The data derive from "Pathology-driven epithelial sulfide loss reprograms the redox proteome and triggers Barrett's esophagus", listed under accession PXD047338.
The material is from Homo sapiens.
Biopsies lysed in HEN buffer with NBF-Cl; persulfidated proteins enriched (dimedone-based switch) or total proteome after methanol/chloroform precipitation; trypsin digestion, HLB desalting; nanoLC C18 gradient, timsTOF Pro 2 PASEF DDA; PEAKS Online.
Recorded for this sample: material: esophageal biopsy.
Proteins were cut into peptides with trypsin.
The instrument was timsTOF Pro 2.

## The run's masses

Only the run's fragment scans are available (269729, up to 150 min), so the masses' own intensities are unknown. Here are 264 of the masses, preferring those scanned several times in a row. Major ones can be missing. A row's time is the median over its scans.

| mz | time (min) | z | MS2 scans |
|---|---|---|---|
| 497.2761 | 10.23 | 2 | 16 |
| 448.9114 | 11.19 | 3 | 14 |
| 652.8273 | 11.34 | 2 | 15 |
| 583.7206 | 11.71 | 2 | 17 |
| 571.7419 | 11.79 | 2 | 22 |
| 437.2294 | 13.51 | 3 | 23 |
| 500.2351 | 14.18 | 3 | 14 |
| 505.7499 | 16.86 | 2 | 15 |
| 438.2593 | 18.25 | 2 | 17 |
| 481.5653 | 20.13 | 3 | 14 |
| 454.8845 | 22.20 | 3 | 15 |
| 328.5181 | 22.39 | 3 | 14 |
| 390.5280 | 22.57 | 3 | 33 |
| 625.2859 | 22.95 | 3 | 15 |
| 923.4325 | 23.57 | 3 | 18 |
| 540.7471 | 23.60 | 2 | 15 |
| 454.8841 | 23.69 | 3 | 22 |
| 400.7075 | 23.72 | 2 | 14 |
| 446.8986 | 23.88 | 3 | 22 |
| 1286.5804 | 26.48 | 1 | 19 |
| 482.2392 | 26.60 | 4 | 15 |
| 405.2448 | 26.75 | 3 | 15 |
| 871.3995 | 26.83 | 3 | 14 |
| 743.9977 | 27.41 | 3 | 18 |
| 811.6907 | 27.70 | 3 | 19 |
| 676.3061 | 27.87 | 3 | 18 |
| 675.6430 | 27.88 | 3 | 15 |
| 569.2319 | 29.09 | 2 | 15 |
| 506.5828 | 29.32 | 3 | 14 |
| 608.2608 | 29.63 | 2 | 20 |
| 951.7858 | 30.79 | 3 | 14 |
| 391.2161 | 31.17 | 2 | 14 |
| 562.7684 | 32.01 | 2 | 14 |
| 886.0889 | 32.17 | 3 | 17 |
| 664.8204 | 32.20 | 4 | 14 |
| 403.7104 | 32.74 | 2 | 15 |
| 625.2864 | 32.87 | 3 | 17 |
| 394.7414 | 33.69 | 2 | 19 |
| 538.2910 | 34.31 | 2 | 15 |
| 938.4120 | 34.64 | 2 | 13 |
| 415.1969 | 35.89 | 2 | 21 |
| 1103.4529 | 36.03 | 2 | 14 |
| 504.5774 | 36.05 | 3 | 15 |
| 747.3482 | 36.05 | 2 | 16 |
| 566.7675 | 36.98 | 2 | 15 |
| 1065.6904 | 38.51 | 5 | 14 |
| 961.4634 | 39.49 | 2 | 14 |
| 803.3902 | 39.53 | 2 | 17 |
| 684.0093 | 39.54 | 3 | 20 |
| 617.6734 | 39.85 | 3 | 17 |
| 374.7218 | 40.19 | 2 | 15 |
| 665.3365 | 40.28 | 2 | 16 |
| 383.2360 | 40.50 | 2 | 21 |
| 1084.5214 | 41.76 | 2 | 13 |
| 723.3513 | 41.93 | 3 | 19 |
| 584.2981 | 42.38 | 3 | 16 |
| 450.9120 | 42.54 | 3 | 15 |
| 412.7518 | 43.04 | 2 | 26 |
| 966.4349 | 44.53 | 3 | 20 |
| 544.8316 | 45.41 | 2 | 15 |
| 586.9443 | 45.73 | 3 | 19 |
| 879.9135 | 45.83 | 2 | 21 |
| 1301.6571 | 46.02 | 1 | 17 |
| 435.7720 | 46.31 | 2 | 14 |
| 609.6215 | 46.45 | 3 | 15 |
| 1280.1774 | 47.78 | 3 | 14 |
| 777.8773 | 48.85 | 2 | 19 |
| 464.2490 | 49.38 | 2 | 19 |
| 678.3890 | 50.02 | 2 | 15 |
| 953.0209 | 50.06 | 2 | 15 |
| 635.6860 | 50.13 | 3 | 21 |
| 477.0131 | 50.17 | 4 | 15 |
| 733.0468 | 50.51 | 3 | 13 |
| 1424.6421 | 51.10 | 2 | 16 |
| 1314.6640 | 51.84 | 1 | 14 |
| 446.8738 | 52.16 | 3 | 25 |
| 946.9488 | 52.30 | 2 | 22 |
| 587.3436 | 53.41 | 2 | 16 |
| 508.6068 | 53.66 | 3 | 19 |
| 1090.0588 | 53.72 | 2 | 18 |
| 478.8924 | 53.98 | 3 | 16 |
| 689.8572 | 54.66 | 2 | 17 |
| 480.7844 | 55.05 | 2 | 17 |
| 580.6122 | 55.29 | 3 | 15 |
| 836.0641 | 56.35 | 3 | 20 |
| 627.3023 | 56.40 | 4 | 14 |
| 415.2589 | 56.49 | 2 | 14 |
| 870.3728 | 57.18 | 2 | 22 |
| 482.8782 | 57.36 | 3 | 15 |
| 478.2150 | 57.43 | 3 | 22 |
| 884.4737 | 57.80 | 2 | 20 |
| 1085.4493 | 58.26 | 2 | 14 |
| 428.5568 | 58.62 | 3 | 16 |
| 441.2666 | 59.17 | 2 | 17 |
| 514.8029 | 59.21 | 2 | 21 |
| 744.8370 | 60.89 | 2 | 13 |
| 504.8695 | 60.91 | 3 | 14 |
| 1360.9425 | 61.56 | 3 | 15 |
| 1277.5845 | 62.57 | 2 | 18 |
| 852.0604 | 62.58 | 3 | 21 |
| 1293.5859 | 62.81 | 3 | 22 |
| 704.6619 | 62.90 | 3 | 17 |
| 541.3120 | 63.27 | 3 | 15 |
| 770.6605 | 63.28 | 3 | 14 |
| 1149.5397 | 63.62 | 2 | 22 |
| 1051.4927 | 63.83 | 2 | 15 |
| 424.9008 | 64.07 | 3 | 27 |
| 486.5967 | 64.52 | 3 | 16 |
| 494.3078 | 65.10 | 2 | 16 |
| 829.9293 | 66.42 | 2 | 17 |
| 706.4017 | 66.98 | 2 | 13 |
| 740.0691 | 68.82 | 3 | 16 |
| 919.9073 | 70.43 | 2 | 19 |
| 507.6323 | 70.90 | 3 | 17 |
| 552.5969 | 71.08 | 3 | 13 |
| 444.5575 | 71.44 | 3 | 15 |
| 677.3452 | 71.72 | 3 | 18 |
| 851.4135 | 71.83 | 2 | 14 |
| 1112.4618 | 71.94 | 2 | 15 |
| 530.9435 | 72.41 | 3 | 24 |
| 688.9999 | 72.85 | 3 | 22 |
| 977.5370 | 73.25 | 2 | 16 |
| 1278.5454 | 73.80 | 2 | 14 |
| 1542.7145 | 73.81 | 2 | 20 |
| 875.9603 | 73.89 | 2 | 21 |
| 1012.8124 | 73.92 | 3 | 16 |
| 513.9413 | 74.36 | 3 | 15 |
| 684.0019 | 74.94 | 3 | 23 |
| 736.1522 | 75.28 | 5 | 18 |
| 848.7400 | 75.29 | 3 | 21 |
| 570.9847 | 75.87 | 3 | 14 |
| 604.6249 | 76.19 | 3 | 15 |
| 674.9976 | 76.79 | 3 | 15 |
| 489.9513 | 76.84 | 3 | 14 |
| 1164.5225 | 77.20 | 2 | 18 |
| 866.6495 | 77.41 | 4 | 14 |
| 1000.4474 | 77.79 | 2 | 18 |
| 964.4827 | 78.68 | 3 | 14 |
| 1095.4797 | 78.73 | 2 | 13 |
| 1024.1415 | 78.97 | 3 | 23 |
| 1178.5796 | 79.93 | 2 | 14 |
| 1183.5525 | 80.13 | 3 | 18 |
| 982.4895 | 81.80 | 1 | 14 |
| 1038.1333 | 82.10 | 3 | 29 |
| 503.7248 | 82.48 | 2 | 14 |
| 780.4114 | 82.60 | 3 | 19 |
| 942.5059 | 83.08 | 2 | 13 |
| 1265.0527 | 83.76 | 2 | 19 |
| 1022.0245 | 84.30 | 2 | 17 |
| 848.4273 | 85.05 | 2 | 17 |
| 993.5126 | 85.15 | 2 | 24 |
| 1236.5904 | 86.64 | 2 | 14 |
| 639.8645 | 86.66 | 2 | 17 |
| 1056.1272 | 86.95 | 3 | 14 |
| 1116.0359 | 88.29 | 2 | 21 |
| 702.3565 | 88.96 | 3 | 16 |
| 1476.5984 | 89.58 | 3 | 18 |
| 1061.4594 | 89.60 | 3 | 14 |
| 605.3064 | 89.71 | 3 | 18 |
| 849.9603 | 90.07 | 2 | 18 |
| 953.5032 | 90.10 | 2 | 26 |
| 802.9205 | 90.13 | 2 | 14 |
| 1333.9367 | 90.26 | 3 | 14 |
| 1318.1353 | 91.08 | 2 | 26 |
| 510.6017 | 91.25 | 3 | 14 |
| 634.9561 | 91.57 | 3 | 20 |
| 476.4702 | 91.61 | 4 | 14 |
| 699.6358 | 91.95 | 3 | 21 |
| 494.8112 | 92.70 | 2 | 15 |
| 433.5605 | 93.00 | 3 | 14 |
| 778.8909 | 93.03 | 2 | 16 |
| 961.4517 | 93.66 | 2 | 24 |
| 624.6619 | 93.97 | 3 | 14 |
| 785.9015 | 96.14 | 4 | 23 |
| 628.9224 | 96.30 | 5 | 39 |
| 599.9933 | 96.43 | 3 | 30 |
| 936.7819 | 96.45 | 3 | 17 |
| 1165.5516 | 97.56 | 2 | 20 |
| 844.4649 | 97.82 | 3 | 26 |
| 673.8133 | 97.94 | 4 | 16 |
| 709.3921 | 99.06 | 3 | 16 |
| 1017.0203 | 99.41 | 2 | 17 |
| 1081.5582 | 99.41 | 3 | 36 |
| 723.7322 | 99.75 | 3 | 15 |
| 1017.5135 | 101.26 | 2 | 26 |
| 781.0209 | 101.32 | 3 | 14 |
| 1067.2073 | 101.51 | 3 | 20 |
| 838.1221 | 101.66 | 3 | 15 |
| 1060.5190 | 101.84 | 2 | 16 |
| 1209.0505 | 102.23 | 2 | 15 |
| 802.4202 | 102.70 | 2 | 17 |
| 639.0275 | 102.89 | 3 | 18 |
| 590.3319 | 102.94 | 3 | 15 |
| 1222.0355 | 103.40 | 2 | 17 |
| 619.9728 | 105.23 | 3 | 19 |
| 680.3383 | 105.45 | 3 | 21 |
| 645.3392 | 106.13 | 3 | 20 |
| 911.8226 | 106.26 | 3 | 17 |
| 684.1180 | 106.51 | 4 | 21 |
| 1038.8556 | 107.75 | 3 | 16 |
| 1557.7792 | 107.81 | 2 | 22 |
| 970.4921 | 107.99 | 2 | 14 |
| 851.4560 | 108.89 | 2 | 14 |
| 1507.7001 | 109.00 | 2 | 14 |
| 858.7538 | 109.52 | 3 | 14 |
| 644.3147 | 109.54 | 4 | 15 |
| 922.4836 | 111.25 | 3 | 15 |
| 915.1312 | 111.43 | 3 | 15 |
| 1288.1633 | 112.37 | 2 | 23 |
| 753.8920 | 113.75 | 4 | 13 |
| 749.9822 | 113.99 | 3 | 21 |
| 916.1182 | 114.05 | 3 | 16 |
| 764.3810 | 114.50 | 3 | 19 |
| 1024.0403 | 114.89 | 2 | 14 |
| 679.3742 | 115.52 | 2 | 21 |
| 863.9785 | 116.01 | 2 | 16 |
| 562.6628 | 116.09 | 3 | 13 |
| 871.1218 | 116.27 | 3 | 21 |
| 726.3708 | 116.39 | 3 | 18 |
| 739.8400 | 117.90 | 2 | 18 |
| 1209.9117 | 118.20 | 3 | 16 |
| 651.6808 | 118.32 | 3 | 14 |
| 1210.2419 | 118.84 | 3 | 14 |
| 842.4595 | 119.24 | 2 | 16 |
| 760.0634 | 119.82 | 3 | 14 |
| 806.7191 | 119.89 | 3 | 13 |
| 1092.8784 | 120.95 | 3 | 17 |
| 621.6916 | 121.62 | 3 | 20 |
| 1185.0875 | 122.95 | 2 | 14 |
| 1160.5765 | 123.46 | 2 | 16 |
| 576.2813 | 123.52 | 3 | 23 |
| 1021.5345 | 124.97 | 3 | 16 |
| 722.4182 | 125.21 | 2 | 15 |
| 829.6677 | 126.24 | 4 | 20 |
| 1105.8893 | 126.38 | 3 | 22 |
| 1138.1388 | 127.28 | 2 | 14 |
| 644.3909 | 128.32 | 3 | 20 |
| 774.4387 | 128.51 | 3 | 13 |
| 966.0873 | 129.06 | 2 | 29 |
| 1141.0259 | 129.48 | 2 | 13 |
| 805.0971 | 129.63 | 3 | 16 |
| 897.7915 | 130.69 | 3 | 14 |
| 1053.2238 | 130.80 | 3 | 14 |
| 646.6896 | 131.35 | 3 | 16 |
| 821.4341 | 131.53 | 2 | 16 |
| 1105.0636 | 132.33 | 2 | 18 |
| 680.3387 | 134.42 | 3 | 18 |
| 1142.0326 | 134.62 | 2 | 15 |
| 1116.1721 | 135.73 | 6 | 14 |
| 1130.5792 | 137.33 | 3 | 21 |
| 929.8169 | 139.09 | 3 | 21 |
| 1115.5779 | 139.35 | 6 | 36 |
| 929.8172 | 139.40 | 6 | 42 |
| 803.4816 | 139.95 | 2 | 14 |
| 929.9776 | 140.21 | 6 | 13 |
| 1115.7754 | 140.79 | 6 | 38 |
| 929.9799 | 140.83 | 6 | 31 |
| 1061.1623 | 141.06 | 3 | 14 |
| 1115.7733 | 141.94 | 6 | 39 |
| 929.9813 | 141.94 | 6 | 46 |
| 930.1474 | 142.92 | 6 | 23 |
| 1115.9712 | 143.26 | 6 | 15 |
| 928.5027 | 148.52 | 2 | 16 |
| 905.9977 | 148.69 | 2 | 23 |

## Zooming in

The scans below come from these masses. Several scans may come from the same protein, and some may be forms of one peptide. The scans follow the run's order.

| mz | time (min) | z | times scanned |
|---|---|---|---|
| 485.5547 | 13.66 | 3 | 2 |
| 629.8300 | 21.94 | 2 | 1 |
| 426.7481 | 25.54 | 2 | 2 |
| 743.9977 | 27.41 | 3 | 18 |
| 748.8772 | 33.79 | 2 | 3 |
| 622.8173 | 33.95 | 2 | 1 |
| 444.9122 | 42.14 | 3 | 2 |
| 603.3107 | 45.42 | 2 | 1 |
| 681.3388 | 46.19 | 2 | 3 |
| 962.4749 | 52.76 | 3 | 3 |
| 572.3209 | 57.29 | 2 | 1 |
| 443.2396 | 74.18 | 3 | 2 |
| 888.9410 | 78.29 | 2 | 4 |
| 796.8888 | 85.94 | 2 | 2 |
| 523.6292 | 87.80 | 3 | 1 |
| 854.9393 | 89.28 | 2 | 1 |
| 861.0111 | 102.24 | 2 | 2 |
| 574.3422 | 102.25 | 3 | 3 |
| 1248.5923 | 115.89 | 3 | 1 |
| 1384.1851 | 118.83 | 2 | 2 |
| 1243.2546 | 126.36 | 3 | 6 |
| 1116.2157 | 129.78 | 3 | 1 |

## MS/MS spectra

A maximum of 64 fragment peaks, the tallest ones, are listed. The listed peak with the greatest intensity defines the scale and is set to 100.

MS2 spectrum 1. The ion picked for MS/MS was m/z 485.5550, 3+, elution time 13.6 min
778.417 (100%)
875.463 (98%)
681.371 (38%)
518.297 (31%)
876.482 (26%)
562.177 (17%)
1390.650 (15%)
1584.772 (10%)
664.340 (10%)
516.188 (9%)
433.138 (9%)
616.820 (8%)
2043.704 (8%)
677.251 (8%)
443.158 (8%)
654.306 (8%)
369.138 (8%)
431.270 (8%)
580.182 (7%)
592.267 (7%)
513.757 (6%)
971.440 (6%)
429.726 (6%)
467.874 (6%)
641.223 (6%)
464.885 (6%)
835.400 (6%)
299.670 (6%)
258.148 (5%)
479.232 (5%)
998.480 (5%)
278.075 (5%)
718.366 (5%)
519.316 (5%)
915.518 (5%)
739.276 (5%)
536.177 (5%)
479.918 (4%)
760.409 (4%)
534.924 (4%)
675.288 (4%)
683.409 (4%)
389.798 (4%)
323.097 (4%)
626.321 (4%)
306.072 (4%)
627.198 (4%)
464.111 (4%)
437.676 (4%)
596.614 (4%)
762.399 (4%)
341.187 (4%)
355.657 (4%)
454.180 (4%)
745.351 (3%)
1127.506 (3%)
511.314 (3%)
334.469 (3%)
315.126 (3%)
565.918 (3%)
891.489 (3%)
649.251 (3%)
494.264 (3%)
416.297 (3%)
Best hit: M[Oxidation]DSTEPPYSQKR
Estimated probability: 99%
Peaks accounted for: 778.417 (y6+); 875.463 (y7+); 681.371 (y5+); 518.297 (y4+); 562.177 (b5-H2O+); 664.340 (y5-NH3+); 516.188 (b5-CH4SO+); 433.138 (b4-H2O+); 677.251 (b6+); 654.306 (y11++); 431.270 (y3+); 580.182 (b5+); 429.726 (y7-NH3++); 760.409 (y6-H2O+); 341.187 (y5++)

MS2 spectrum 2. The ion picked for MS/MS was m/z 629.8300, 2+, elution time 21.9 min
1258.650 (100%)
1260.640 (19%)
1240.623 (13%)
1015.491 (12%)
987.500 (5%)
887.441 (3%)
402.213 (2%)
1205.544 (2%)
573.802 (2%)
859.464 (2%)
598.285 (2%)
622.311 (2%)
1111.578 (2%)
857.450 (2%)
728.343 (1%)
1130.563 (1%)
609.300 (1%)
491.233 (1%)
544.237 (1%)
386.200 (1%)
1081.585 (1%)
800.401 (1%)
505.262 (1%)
Best hit: SGTRPGPFSQPK
Estimated probability: 90%
Peaks accounted for: 1258.650 (precursor+); 1015.491 (b10+); 987.500 (a10+); 887.441 (b9+); 402.213 (b4+); 857.450 (y8+); 800.401 (b8+)

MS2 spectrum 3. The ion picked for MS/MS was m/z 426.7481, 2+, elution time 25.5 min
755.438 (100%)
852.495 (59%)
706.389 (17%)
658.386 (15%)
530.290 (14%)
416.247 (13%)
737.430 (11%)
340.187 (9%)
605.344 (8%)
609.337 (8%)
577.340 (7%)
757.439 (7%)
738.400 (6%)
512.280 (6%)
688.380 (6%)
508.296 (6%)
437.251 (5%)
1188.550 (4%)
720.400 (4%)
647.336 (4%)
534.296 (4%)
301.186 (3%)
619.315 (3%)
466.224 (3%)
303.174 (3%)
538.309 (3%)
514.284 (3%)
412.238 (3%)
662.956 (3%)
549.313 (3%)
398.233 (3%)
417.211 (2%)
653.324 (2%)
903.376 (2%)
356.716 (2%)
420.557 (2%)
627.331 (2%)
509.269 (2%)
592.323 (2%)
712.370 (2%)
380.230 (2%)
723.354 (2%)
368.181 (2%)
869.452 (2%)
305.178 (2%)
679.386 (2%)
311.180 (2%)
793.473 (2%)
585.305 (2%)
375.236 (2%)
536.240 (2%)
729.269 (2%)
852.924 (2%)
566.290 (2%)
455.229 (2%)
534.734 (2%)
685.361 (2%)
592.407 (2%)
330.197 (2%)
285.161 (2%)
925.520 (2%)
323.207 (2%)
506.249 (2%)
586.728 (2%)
Best hit: PPKNPATK
Estimated probability: 99%
Peaks accounted for: 755.438 (y7+); 852.495 (precursor+); 706.389 (b7+); 658.386 (y6+); 530.290 (y5+); 416.247 (y4+); 737.430 (y7-H2O+); 605.344 (b6+); 609.337 (internal PKNPAT); 577.340 (a6+); 738.400 (y7-NH3+); 512.280 (y5-H2O+); 688.380 (b7-H2O+); 437.251 (b4+); 534.296 (b5+); 301.186 (y3-H2O+); 303.174 (b6++); 398.233 (y4-H2O+); 323.207 (b3+)

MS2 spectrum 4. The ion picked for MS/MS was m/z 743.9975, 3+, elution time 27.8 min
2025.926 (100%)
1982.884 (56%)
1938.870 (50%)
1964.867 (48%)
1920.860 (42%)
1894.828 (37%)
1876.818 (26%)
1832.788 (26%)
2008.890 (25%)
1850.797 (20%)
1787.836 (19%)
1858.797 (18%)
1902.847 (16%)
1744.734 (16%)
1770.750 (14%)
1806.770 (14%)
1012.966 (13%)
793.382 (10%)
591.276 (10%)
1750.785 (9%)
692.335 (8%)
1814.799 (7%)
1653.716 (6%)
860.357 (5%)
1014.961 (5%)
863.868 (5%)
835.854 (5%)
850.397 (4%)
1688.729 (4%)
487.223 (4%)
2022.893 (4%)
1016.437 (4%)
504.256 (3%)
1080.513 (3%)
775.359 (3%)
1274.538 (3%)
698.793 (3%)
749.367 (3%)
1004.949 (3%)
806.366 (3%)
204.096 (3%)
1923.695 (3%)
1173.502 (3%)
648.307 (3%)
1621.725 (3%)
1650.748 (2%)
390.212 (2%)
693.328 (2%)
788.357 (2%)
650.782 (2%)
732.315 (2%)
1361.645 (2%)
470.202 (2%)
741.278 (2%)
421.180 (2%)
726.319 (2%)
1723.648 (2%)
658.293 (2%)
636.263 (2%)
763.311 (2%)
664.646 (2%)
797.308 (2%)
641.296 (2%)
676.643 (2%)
Best hit: no confident match

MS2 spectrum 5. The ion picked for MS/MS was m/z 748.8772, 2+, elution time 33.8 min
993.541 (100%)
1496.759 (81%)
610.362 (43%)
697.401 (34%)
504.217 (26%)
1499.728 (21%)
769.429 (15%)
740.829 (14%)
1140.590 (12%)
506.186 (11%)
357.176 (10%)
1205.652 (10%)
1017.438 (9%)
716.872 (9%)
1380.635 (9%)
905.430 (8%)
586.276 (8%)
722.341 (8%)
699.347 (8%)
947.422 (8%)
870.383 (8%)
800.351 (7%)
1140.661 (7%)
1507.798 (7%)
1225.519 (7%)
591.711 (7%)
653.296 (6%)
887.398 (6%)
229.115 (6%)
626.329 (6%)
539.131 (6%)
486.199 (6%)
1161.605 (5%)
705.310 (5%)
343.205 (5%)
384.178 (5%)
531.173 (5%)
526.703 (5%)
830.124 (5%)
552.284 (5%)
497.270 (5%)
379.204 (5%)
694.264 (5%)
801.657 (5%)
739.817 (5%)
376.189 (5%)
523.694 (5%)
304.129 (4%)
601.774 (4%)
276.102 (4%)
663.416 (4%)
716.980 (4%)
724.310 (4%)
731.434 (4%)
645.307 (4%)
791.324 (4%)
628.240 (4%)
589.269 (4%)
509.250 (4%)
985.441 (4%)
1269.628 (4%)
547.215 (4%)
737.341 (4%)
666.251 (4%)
Best hit: VEQM[Oxidation]PQASPGLAPR
Estimated probability: 99%
Peaks accounted for: 993.541 (y10+); 610.362 (y6+); 697.401 (y7+); 504.217 (b4+); 1140.590 (y11+); 357.176 (b3+); 1380.635 (y13-NH3+); 699.347 (y13++); 870.383 (b8-NH3+); 800.351 (b7+); 887.398 (b8+); 229.115 (b2+); 486.199 (b4-H2O+); 343.205 (y3+); 497.270 (y10++); 276.102 (internal QM[Oxidation])

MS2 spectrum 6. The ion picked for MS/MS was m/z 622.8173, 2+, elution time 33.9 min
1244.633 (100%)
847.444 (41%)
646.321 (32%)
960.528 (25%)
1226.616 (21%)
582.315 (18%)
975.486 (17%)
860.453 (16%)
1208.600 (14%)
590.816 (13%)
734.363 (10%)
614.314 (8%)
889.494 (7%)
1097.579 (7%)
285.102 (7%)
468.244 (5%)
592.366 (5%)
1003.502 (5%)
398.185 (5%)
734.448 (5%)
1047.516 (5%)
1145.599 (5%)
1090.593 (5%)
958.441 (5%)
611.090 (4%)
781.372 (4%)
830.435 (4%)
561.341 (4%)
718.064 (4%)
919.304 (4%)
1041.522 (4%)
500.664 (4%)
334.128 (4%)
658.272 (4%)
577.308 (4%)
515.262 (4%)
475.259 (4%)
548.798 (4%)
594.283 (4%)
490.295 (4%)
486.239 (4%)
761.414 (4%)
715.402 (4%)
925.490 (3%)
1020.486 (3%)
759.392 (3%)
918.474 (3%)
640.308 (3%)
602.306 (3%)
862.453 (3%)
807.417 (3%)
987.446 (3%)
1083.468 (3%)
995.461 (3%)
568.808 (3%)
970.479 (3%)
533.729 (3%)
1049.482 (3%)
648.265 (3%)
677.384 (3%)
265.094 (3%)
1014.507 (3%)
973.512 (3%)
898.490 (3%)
Best hit: M[Oxidation]HLLEETTVR
Estimated probability: 99%
Peaks accounted for: 847.444 (y7+); 960.528 (y8+); 590.816 (precursor-CH4SO++); 734.363 (y6+); 1097.579 (y9+); 285.102 (b2+); 398.185 (b3+); 640.308 (b5+)

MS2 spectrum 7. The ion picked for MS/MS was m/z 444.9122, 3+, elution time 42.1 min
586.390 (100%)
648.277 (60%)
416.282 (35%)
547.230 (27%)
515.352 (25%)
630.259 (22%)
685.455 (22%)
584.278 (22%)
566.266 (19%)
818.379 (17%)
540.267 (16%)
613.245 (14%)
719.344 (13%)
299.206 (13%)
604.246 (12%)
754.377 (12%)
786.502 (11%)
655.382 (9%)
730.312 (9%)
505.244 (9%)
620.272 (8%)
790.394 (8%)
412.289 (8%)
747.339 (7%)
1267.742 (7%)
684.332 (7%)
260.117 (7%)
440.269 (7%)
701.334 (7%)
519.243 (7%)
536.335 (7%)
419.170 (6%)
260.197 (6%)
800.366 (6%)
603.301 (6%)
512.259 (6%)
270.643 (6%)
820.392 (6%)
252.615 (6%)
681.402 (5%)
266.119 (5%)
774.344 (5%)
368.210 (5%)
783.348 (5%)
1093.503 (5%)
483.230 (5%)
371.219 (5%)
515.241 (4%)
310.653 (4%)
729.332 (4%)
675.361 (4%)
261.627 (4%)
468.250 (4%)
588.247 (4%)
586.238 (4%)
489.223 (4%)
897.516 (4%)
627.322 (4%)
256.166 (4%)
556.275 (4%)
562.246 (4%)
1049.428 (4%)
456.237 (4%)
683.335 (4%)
Best hit: DM[Oxidation]RQTVAVGVIK
Estimated probability: 99%
Peaks accounted for: 586.390 (y6+); 648.277 (b5+); 416.282 (y4+); 547.230 (b4+); 515.352 (y5+); 630.259 (b5-H2O+); 685.455 (y7+); 584.278 (b5-CH4SO+); 818.379 (b7+); 719.344 (a6+); 754.377 (b7-CH4SO+); 786.502 (y8+); 730.312 (b6-NH3+); 747.339 (b6+); 419.170 (b3+); 260.197 (y2+); 800.366 (b7-H2O+); 483.230 (b4-CH4SO+); 729.332 (b6-H2O+); 256.166 (internal VGV)

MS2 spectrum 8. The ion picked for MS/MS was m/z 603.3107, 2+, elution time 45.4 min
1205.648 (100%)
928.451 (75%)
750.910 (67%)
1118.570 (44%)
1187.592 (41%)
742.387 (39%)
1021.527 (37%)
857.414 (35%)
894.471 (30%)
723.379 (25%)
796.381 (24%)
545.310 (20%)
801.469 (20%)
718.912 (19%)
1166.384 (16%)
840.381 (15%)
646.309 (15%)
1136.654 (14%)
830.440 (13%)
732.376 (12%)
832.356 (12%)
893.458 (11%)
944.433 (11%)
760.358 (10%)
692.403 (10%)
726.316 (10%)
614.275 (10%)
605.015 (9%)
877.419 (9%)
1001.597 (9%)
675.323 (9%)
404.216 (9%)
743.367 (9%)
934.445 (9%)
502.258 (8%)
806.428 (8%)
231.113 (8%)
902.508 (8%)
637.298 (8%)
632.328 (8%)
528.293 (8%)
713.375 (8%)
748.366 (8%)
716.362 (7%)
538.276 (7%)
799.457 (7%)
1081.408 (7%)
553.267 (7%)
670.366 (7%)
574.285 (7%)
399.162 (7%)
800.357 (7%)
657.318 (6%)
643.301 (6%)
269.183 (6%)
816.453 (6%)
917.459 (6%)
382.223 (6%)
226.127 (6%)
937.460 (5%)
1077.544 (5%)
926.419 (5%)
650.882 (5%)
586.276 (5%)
Best hit: SPGASNFSTLPK
Estimated probability: 90%
Peaks accounted for: 1118.570 (y11+); 1021.527 (y10+); 832.356 (b9-NH3+); 893.458 (y8+); 944.433 (b10-H2O+); 692.403 (y6+); 502.258 (y10-H2O++); 806.428 (y7+); 528.293 (y5-NH3+)

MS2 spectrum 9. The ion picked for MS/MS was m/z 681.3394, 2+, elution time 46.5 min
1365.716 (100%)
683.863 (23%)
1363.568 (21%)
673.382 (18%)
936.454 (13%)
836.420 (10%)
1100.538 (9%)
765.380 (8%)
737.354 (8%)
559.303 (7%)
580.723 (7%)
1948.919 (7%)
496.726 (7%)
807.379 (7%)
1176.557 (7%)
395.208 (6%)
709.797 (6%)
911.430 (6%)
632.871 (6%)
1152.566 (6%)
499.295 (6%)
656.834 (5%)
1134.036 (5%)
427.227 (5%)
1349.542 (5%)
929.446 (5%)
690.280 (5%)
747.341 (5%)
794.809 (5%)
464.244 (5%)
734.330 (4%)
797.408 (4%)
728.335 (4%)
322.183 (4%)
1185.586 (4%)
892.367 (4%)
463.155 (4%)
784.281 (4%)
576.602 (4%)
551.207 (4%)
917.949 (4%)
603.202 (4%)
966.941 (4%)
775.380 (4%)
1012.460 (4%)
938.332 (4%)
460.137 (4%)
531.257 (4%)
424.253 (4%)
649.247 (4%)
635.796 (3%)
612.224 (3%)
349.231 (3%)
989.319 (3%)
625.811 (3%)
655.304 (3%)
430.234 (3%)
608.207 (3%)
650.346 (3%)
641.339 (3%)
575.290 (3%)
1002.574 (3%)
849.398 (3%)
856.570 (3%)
Best hit: no confident match

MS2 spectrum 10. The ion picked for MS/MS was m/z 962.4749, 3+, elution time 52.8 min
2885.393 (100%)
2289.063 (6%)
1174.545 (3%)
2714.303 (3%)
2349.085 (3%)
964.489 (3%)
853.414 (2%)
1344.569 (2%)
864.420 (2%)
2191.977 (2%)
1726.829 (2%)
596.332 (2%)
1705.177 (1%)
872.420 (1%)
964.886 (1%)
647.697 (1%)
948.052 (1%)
Best hit: no reliable match

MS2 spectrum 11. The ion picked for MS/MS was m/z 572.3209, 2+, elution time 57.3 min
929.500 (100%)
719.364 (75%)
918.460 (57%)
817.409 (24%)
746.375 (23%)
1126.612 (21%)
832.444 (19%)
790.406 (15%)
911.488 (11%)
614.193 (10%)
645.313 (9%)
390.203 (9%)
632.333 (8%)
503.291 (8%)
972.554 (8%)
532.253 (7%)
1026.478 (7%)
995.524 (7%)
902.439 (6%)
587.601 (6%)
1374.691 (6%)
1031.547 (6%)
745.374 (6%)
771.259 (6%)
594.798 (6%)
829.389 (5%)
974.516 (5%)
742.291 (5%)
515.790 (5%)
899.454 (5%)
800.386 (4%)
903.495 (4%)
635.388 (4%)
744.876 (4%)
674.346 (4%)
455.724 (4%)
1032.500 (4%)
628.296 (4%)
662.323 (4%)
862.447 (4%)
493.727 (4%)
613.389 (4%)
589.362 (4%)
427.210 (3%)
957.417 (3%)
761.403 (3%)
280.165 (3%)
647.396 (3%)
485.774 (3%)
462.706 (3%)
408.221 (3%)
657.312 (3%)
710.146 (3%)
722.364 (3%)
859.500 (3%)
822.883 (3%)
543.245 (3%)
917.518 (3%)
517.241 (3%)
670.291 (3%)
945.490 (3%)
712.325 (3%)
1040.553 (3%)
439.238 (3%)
Best hit: LTPLSEISQR
Estimated probability: 99%
Peaks accounted for: 929.500 (y8+); 719.364 (y6+); 832.444 (y7+); 911.488 (y8-H2O+); 390.203 (y3+); 632.333 (y5+); 503.291 (y4+)

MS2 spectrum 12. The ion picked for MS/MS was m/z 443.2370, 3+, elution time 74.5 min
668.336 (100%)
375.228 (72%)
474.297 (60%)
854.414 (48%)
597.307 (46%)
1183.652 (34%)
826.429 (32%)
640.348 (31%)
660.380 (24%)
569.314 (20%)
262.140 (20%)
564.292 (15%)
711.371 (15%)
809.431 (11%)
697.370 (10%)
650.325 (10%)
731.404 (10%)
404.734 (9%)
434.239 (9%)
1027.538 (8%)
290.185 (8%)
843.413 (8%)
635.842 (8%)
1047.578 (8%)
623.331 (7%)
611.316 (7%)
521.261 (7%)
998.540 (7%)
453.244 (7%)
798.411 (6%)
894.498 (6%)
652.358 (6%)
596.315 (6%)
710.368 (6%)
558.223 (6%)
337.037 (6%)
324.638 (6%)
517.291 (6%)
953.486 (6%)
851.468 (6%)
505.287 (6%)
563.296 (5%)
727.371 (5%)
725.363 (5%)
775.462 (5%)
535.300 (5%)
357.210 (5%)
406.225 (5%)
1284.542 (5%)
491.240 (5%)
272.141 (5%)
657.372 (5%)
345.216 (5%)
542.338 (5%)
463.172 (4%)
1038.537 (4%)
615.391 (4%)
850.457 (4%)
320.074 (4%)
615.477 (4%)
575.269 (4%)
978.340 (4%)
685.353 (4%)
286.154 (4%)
Best hit: GSFK[Methyl]YAWVLDK
Estimated probability: 85%
Lower-ranked matches: anything else, probability 15%
Peaks accounted for: 668.336 (b6+); 375.228 (y3+); 474.297 (y4+); 854.414 (b7+); 597.307 (b5+); 1183.652 (y9+); 826.429 (a7+); 640.348 (a6+); 660.380 (y5+); 262.140 (y2+); 650.325 (b6-H2O+); 731.404 (y6+); 434.239 (b4+); 290.185 (internal FK[Methyl]); 635.842 (y10++); 953.486 (b8+); 563.296 (internal K[Methyl]YAW); 357.210 (y3-H2O+); 286.154 (internal WV)

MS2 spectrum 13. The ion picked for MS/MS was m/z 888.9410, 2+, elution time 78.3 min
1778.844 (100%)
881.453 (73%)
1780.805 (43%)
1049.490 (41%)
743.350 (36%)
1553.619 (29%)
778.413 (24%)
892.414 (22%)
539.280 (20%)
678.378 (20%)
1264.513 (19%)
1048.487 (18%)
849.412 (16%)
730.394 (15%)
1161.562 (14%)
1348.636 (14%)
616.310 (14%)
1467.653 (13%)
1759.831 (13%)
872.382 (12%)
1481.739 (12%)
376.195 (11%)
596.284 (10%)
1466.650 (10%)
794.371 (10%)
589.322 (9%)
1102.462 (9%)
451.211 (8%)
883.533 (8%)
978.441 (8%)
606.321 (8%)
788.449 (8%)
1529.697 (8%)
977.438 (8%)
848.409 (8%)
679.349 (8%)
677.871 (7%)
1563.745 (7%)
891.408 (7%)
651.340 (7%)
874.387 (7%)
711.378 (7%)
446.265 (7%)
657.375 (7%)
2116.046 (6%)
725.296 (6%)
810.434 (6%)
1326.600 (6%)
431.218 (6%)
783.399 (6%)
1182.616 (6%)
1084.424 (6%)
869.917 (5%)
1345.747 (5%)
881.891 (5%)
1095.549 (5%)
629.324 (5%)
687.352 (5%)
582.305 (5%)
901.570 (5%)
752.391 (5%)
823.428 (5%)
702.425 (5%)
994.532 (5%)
Best hit: TLSQWIAENQDSLGSK
Estimated probability: 90%
Peaks accounted for: 1048.487 (y10+); 1161.562 (y11+); 616.310 (b5+); 978.441 (y9+ isotope); 606.321 (y6+); 977.438 (y9+); 848.409 (y8+); 711.378 (b6-H2O+); 783.399 (b7-NH3+)

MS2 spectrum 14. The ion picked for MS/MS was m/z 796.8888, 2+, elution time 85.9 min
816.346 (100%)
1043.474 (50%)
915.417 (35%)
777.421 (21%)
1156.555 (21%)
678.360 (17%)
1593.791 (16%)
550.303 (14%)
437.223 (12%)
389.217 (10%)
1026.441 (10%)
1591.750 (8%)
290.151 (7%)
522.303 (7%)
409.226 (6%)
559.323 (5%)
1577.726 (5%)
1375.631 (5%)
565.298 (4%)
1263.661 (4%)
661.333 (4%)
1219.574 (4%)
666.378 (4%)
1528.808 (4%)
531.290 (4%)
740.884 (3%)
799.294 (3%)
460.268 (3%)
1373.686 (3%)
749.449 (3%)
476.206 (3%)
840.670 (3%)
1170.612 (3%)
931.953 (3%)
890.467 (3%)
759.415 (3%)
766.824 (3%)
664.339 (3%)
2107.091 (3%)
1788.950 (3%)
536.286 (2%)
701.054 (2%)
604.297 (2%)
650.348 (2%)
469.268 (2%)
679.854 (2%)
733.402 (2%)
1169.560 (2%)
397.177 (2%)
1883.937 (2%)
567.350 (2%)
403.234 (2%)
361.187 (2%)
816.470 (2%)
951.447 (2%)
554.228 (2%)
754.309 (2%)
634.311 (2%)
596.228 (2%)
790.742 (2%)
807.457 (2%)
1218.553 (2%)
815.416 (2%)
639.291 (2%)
Best hit: AFAFIQVPQDDDAR
Estimated probability: 99%
Peaks accounted for: 816.346 (y7+); 1043.474 (y9+); 915.417 (y8+); 777.421 (b7+); 1156.555 (y10+); 678.360 (b6+); 550.303 (b5+); 437.223 (b4+); 389.217 (internal FIQ); 1026.441 (y9-NH3+); 290.151 (b3+); 522.303 (a5+); 409.226 (a4+); 661.333 (b6-NH3+); 476.206 (y4+); 759.415 (b7-H2O+); 361.187 (y3+)

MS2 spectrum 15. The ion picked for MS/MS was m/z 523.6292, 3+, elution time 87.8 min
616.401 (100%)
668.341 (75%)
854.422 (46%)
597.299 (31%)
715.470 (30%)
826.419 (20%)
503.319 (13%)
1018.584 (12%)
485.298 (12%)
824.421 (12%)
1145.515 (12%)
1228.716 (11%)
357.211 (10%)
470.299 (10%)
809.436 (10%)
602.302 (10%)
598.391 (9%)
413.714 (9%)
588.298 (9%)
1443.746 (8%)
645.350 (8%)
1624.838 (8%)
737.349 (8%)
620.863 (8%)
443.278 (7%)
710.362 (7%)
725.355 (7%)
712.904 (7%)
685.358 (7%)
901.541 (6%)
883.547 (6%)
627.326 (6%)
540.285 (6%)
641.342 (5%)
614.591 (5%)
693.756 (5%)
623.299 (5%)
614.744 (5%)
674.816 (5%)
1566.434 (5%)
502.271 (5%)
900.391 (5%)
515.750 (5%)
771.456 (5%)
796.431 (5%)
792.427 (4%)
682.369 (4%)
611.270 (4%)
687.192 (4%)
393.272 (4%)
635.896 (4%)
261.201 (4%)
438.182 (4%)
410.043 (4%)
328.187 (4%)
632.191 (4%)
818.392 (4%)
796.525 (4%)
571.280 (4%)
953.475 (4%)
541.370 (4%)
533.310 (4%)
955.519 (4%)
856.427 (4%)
Best hit: GSFK[Methyl]YAWVLDKLK
Estimated probability: 35%
Lower-ranked matches: anything else, probability 65%
Peaks accounted for: 616.401 (y5+); 668.341 (b6+); 854.422 (b7+); 597.299 (b5+); 715.470 (y6+); 826.419 (a7+); 503.319 (y4+); 357.211 (internal LDK); 470.299 (internal LDKL); 598.391 (y5-H2O+); 901.541 (y7+); 883.547 (y7-H2O+); 328.187 (internal VLD); 953.475 (b8+)

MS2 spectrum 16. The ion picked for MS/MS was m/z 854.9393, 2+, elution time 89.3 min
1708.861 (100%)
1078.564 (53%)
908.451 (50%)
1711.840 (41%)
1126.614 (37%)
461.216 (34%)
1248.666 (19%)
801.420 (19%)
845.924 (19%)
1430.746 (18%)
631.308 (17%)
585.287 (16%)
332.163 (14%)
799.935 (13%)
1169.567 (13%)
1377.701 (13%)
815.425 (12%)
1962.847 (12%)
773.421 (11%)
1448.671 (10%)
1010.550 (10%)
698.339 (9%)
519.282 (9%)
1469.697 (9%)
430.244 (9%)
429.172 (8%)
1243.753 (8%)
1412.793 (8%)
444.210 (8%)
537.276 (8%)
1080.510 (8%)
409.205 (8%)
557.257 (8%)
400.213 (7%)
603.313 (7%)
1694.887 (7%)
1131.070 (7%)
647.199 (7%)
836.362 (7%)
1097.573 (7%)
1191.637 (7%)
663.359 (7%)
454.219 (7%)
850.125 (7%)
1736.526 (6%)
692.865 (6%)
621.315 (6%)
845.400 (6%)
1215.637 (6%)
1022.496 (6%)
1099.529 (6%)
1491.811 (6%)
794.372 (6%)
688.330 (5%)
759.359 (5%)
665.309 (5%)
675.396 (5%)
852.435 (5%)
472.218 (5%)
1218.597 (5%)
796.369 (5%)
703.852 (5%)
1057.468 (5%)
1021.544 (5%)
Best hit: M[Oxidation]ALEGIGIGSGQLGFSR
Estimated probability: 90%
Peaks accounted for: 1708.861 (precursor+); 1078.564 (y11+); 908.451 (y9+); 1248.666 (y13+); 801.420 (b8+); 845.924 (precursor-H2O++); 631.308 (b6+); 332.163 (b3+); 1377.701 (y14+); 773.421 (a8+); 603.313 (a6+); 1191.637 (y12+); 688.330 (b7+); 1021.544 (y10+)

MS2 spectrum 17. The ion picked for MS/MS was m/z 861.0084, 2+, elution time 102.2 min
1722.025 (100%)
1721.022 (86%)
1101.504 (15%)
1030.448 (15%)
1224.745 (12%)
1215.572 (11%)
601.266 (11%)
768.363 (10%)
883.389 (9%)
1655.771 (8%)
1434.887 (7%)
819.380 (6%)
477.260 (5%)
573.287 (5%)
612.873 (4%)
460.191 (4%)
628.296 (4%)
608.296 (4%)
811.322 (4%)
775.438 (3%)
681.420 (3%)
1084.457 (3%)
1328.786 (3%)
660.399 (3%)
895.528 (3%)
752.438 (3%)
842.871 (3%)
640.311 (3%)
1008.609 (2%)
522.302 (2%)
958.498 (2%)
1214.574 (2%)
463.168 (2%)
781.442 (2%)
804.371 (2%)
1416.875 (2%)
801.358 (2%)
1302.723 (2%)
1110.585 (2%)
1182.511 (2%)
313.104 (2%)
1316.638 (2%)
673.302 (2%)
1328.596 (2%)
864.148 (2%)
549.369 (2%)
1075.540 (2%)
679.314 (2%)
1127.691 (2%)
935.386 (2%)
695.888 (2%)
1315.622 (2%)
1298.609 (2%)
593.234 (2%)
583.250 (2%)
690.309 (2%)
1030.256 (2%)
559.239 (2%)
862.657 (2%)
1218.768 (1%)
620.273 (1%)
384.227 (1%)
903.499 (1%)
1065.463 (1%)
Best hit: SAQPLPLKIEELALAK
Estimated probability: 90%
Peaks accounted for: 1224.745 (y11+); 1434.887 (y13+); 612.873 (y11++); 660.399 (y12-H2O++); 752.438 (b14++); 1416.875 (y13-H2O+); 1302.723 (b12-NH3+); 1127.691 (y10+); 695.888 (b13++)

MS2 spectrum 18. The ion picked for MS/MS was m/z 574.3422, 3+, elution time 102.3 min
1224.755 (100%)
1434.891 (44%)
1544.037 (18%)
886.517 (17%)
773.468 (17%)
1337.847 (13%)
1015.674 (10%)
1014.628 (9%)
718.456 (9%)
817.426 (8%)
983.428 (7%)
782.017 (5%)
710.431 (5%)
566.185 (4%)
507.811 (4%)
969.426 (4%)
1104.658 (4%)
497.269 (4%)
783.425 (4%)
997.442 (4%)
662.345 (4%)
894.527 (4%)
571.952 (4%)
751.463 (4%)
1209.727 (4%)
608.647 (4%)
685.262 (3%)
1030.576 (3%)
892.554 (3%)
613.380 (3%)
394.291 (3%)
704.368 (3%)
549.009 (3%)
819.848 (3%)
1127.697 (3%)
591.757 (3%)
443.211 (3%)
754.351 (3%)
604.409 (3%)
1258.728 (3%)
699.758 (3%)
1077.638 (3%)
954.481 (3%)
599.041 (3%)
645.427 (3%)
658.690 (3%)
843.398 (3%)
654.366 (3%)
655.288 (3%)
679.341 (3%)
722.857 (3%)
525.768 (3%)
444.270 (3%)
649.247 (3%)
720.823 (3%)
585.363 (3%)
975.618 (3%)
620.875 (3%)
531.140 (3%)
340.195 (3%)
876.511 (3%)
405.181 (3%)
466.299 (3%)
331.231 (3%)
The same neutral mass as scan 17, at another charge and at about the same time. The peaks in common include scan 17's y10+, y11+ and y13+.
Best hit: SAQPLPLKIEELALAK
Estimated probability: 99%
Peaks accounted for: 1224.755 (y11+); 1434.891 (y13+); 886.517 (y8+); 773.468 (y14-NH3++); 1337.847 (y12+); 1014.628 (y9+); 507.811 (y9++); 497.269 (b5+); 1127.697 (y10+); 443.211 (internal EELA); 1077.638 (b10+); 331.231 (y3+)

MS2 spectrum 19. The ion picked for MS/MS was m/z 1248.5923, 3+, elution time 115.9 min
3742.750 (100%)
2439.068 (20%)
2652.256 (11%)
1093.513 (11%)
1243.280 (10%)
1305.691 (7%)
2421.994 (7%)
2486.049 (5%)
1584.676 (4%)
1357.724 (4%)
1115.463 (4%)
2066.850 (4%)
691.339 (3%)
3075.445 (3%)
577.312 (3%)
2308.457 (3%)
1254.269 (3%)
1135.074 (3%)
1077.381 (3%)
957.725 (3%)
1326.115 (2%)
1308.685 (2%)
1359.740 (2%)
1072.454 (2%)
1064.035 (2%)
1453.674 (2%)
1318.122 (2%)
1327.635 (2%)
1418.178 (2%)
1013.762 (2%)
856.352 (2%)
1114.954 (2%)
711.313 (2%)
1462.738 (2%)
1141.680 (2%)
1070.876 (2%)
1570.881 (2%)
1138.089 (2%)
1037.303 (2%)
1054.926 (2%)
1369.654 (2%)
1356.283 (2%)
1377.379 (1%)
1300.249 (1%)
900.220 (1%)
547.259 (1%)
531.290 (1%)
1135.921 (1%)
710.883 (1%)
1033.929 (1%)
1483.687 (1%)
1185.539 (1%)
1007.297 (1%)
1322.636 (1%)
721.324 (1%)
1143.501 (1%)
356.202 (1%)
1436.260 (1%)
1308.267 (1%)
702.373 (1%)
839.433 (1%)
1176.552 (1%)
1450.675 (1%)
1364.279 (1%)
Best hit: KIGYNPDTVAFVPISGWNGDNM[Dioxidation]LEPSANM[Oxidation]PWFK
Estimated probability: 20%
Lower-ranked matches: KIGYNPDTVAFVPISGW[Dioxidation]NGDNMLEPSANM[Oxidation]PWFK, probability 15%; anything else, probability 65%
Peaks accounted for (best match): 2439.068 (y21+); 1093.513 (y9+); 1305.691 (b12+); 1115.463 (y19++ isotope); 2066.850 (y17-H2O+); 577.312 (y4+); 1326.115 (b24++); 1453.674 (b27++); 1418.178 (b26++); 1114.954 (y19++); 547.259 (y9++); 1033.929 (y17-H2O++)

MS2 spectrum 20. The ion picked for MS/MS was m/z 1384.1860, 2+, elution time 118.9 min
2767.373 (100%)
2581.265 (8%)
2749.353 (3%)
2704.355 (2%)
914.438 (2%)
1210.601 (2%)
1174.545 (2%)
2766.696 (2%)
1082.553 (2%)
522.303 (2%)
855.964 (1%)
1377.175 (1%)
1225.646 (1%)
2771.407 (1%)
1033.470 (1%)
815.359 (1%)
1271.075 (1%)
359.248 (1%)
Best hit: VSPETVDSVIM[Oxidation]GNVLQSSSDAIYLAR
Estimated probability: 60%
Lower-ranked matches: anything else, probability 40%
Peaks accounted for: 2767.373 (precursor+); 2581.265 (y24+); 914.438 (b9+); 1210.601 (y11+); 1174.545 (b11+); 1082.553 (y10+); 522.303 (y4+); 815.359 (b8+)

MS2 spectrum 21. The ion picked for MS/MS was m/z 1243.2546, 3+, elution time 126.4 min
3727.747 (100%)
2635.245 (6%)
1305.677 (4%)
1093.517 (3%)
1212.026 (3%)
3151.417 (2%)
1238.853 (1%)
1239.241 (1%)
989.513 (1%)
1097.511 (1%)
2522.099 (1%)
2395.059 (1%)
Best hit: KIGYNPDTVAFVPISGWNGDNM[Oxidation]LEPSANM[Oxidation]PWFK
Estimated probability: 60%
Lower-ranked matches: anything else, probability 40%
Peaks accounted for: 3727.747 (precursor+); 2635.245 (b24+); 1305.677 (b12+); 1093.517 (y9+); 1212.026 (y21++); 3151.417 (b29+); 2522.099 (y22+)

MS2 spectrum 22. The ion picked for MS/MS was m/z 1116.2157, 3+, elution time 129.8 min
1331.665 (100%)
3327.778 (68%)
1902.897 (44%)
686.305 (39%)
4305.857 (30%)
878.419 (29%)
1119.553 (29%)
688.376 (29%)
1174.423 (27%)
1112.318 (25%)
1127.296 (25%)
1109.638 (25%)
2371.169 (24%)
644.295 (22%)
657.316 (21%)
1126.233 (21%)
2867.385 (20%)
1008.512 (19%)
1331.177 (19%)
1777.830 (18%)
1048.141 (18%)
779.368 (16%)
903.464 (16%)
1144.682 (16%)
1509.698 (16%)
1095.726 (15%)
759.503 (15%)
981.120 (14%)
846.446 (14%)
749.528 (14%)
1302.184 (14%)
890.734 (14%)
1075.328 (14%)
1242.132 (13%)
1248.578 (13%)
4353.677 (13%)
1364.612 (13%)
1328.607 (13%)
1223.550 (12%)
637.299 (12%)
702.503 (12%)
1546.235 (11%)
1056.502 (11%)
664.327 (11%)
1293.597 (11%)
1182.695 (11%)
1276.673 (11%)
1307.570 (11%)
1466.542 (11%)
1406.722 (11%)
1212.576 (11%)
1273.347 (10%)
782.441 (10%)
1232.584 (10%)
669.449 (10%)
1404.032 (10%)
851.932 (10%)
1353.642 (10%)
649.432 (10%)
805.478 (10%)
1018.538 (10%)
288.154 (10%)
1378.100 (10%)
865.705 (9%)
Best hit: TEWTPAPGPVDAYEIQFIPTTEGASPPFTAR
Estimated probability: 60%
Lower-ranked matches: anything else, probability 40%
Peaks accounted for: 1331.665 (y13+); 1902.897 (b17+); 686.305 (b6+); 688.376 (y6+); 657.316 (y13-H2O++); 1331.177 (y25++); 903.464 (y9+); 846.446 (y8+); 1406.722 (y27-NH3++); 851.932 (y16-NH3++)

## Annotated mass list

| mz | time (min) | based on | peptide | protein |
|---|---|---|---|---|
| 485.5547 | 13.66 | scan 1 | M[Oxidation]DSTEPPYSQKR | EEF1A1 (or a close relative) |
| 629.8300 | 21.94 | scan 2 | SGTRPGPFSQPK | MICALL1 |
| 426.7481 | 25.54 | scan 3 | PPKNPATK | CPNE3 |
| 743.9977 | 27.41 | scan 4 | unknown | - |
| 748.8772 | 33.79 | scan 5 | VEQM[Oxidation]PQASPGLAPR | MICALL1 |
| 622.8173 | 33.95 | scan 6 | M[Oxidation]HLLEETTVR | TNXB |
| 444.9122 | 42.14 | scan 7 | DM[Oxidation]RQTVAVGVIK | EEF1A1 (or a close relative) |
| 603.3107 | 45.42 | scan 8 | SPGASNFSTLPK | USP15 |
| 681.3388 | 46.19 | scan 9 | unknown | - |
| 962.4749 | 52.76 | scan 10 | unknown | - |
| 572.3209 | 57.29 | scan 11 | LTPLSEISQR | DOCK9 |
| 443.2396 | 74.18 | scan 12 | GSFK[Methyl]YAWVLDK | EEF1A1 (or a close relative) |
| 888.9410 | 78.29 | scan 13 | TLSQWIAENQDSLGSK | MPI |
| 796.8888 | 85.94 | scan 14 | AFAFIQVPQDDDAR | SND1 |
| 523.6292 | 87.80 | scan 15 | GSFK[Methyl]YAWVLDKLK (only a guess) | EEF1A1 (or a close relative), if the peptide is right |
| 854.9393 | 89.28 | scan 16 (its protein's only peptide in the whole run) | M[Oxidation]ALEGIGIGSGQLGFSR | EPN3 (rests on one peptide) |
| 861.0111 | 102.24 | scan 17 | SAQPLPLKIEELALAK | ACIN1 |
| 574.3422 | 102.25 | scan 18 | SAQPLPLKIEELALAK | ACIN1 |
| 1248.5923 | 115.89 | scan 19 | KIGYNPDTVAFVPISGWNGDNM[Dioxidation]LEPSANM[Oxidation]PWFK (only a guess) | EEF1A1 (or a close relative), if the peptide is right |
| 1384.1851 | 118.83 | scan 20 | VSPETVDSVIM[Oxidation]GNVLQSSSDAIYLAR (uncertain) | ACAA2, if the peptide is right |
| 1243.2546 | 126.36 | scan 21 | KIGYNPDTVAFVPISGWNGDNM[Oxidation]LEPSANM[Oxidation]PWFK (uncertain) | EEF1A1 (or a close relative), if the peptide is right |
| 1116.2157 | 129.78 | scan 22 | TEWTPAPGPVDAYEIQFIPTTEGASPPFTAR (uncertain) | TNXB, if the peptide is right |

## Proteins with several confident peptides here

- Scans 1, 7 and 12: 3 peptides of Elongation factor 1-alpha 1 (EEF1A1, P68104). These scans cover residues 52-62, 155-166 and 428-439 of its 462 residues. Each could also come from a close relative. Scans 15, 19 and 21 may belong here too.
- Scans 2 and 5: 2 peptides of MICAL-like protein 1 (MICALL1, Q8N3F8). These scans cover residues 227-238 and 571-584 of its 863 residues.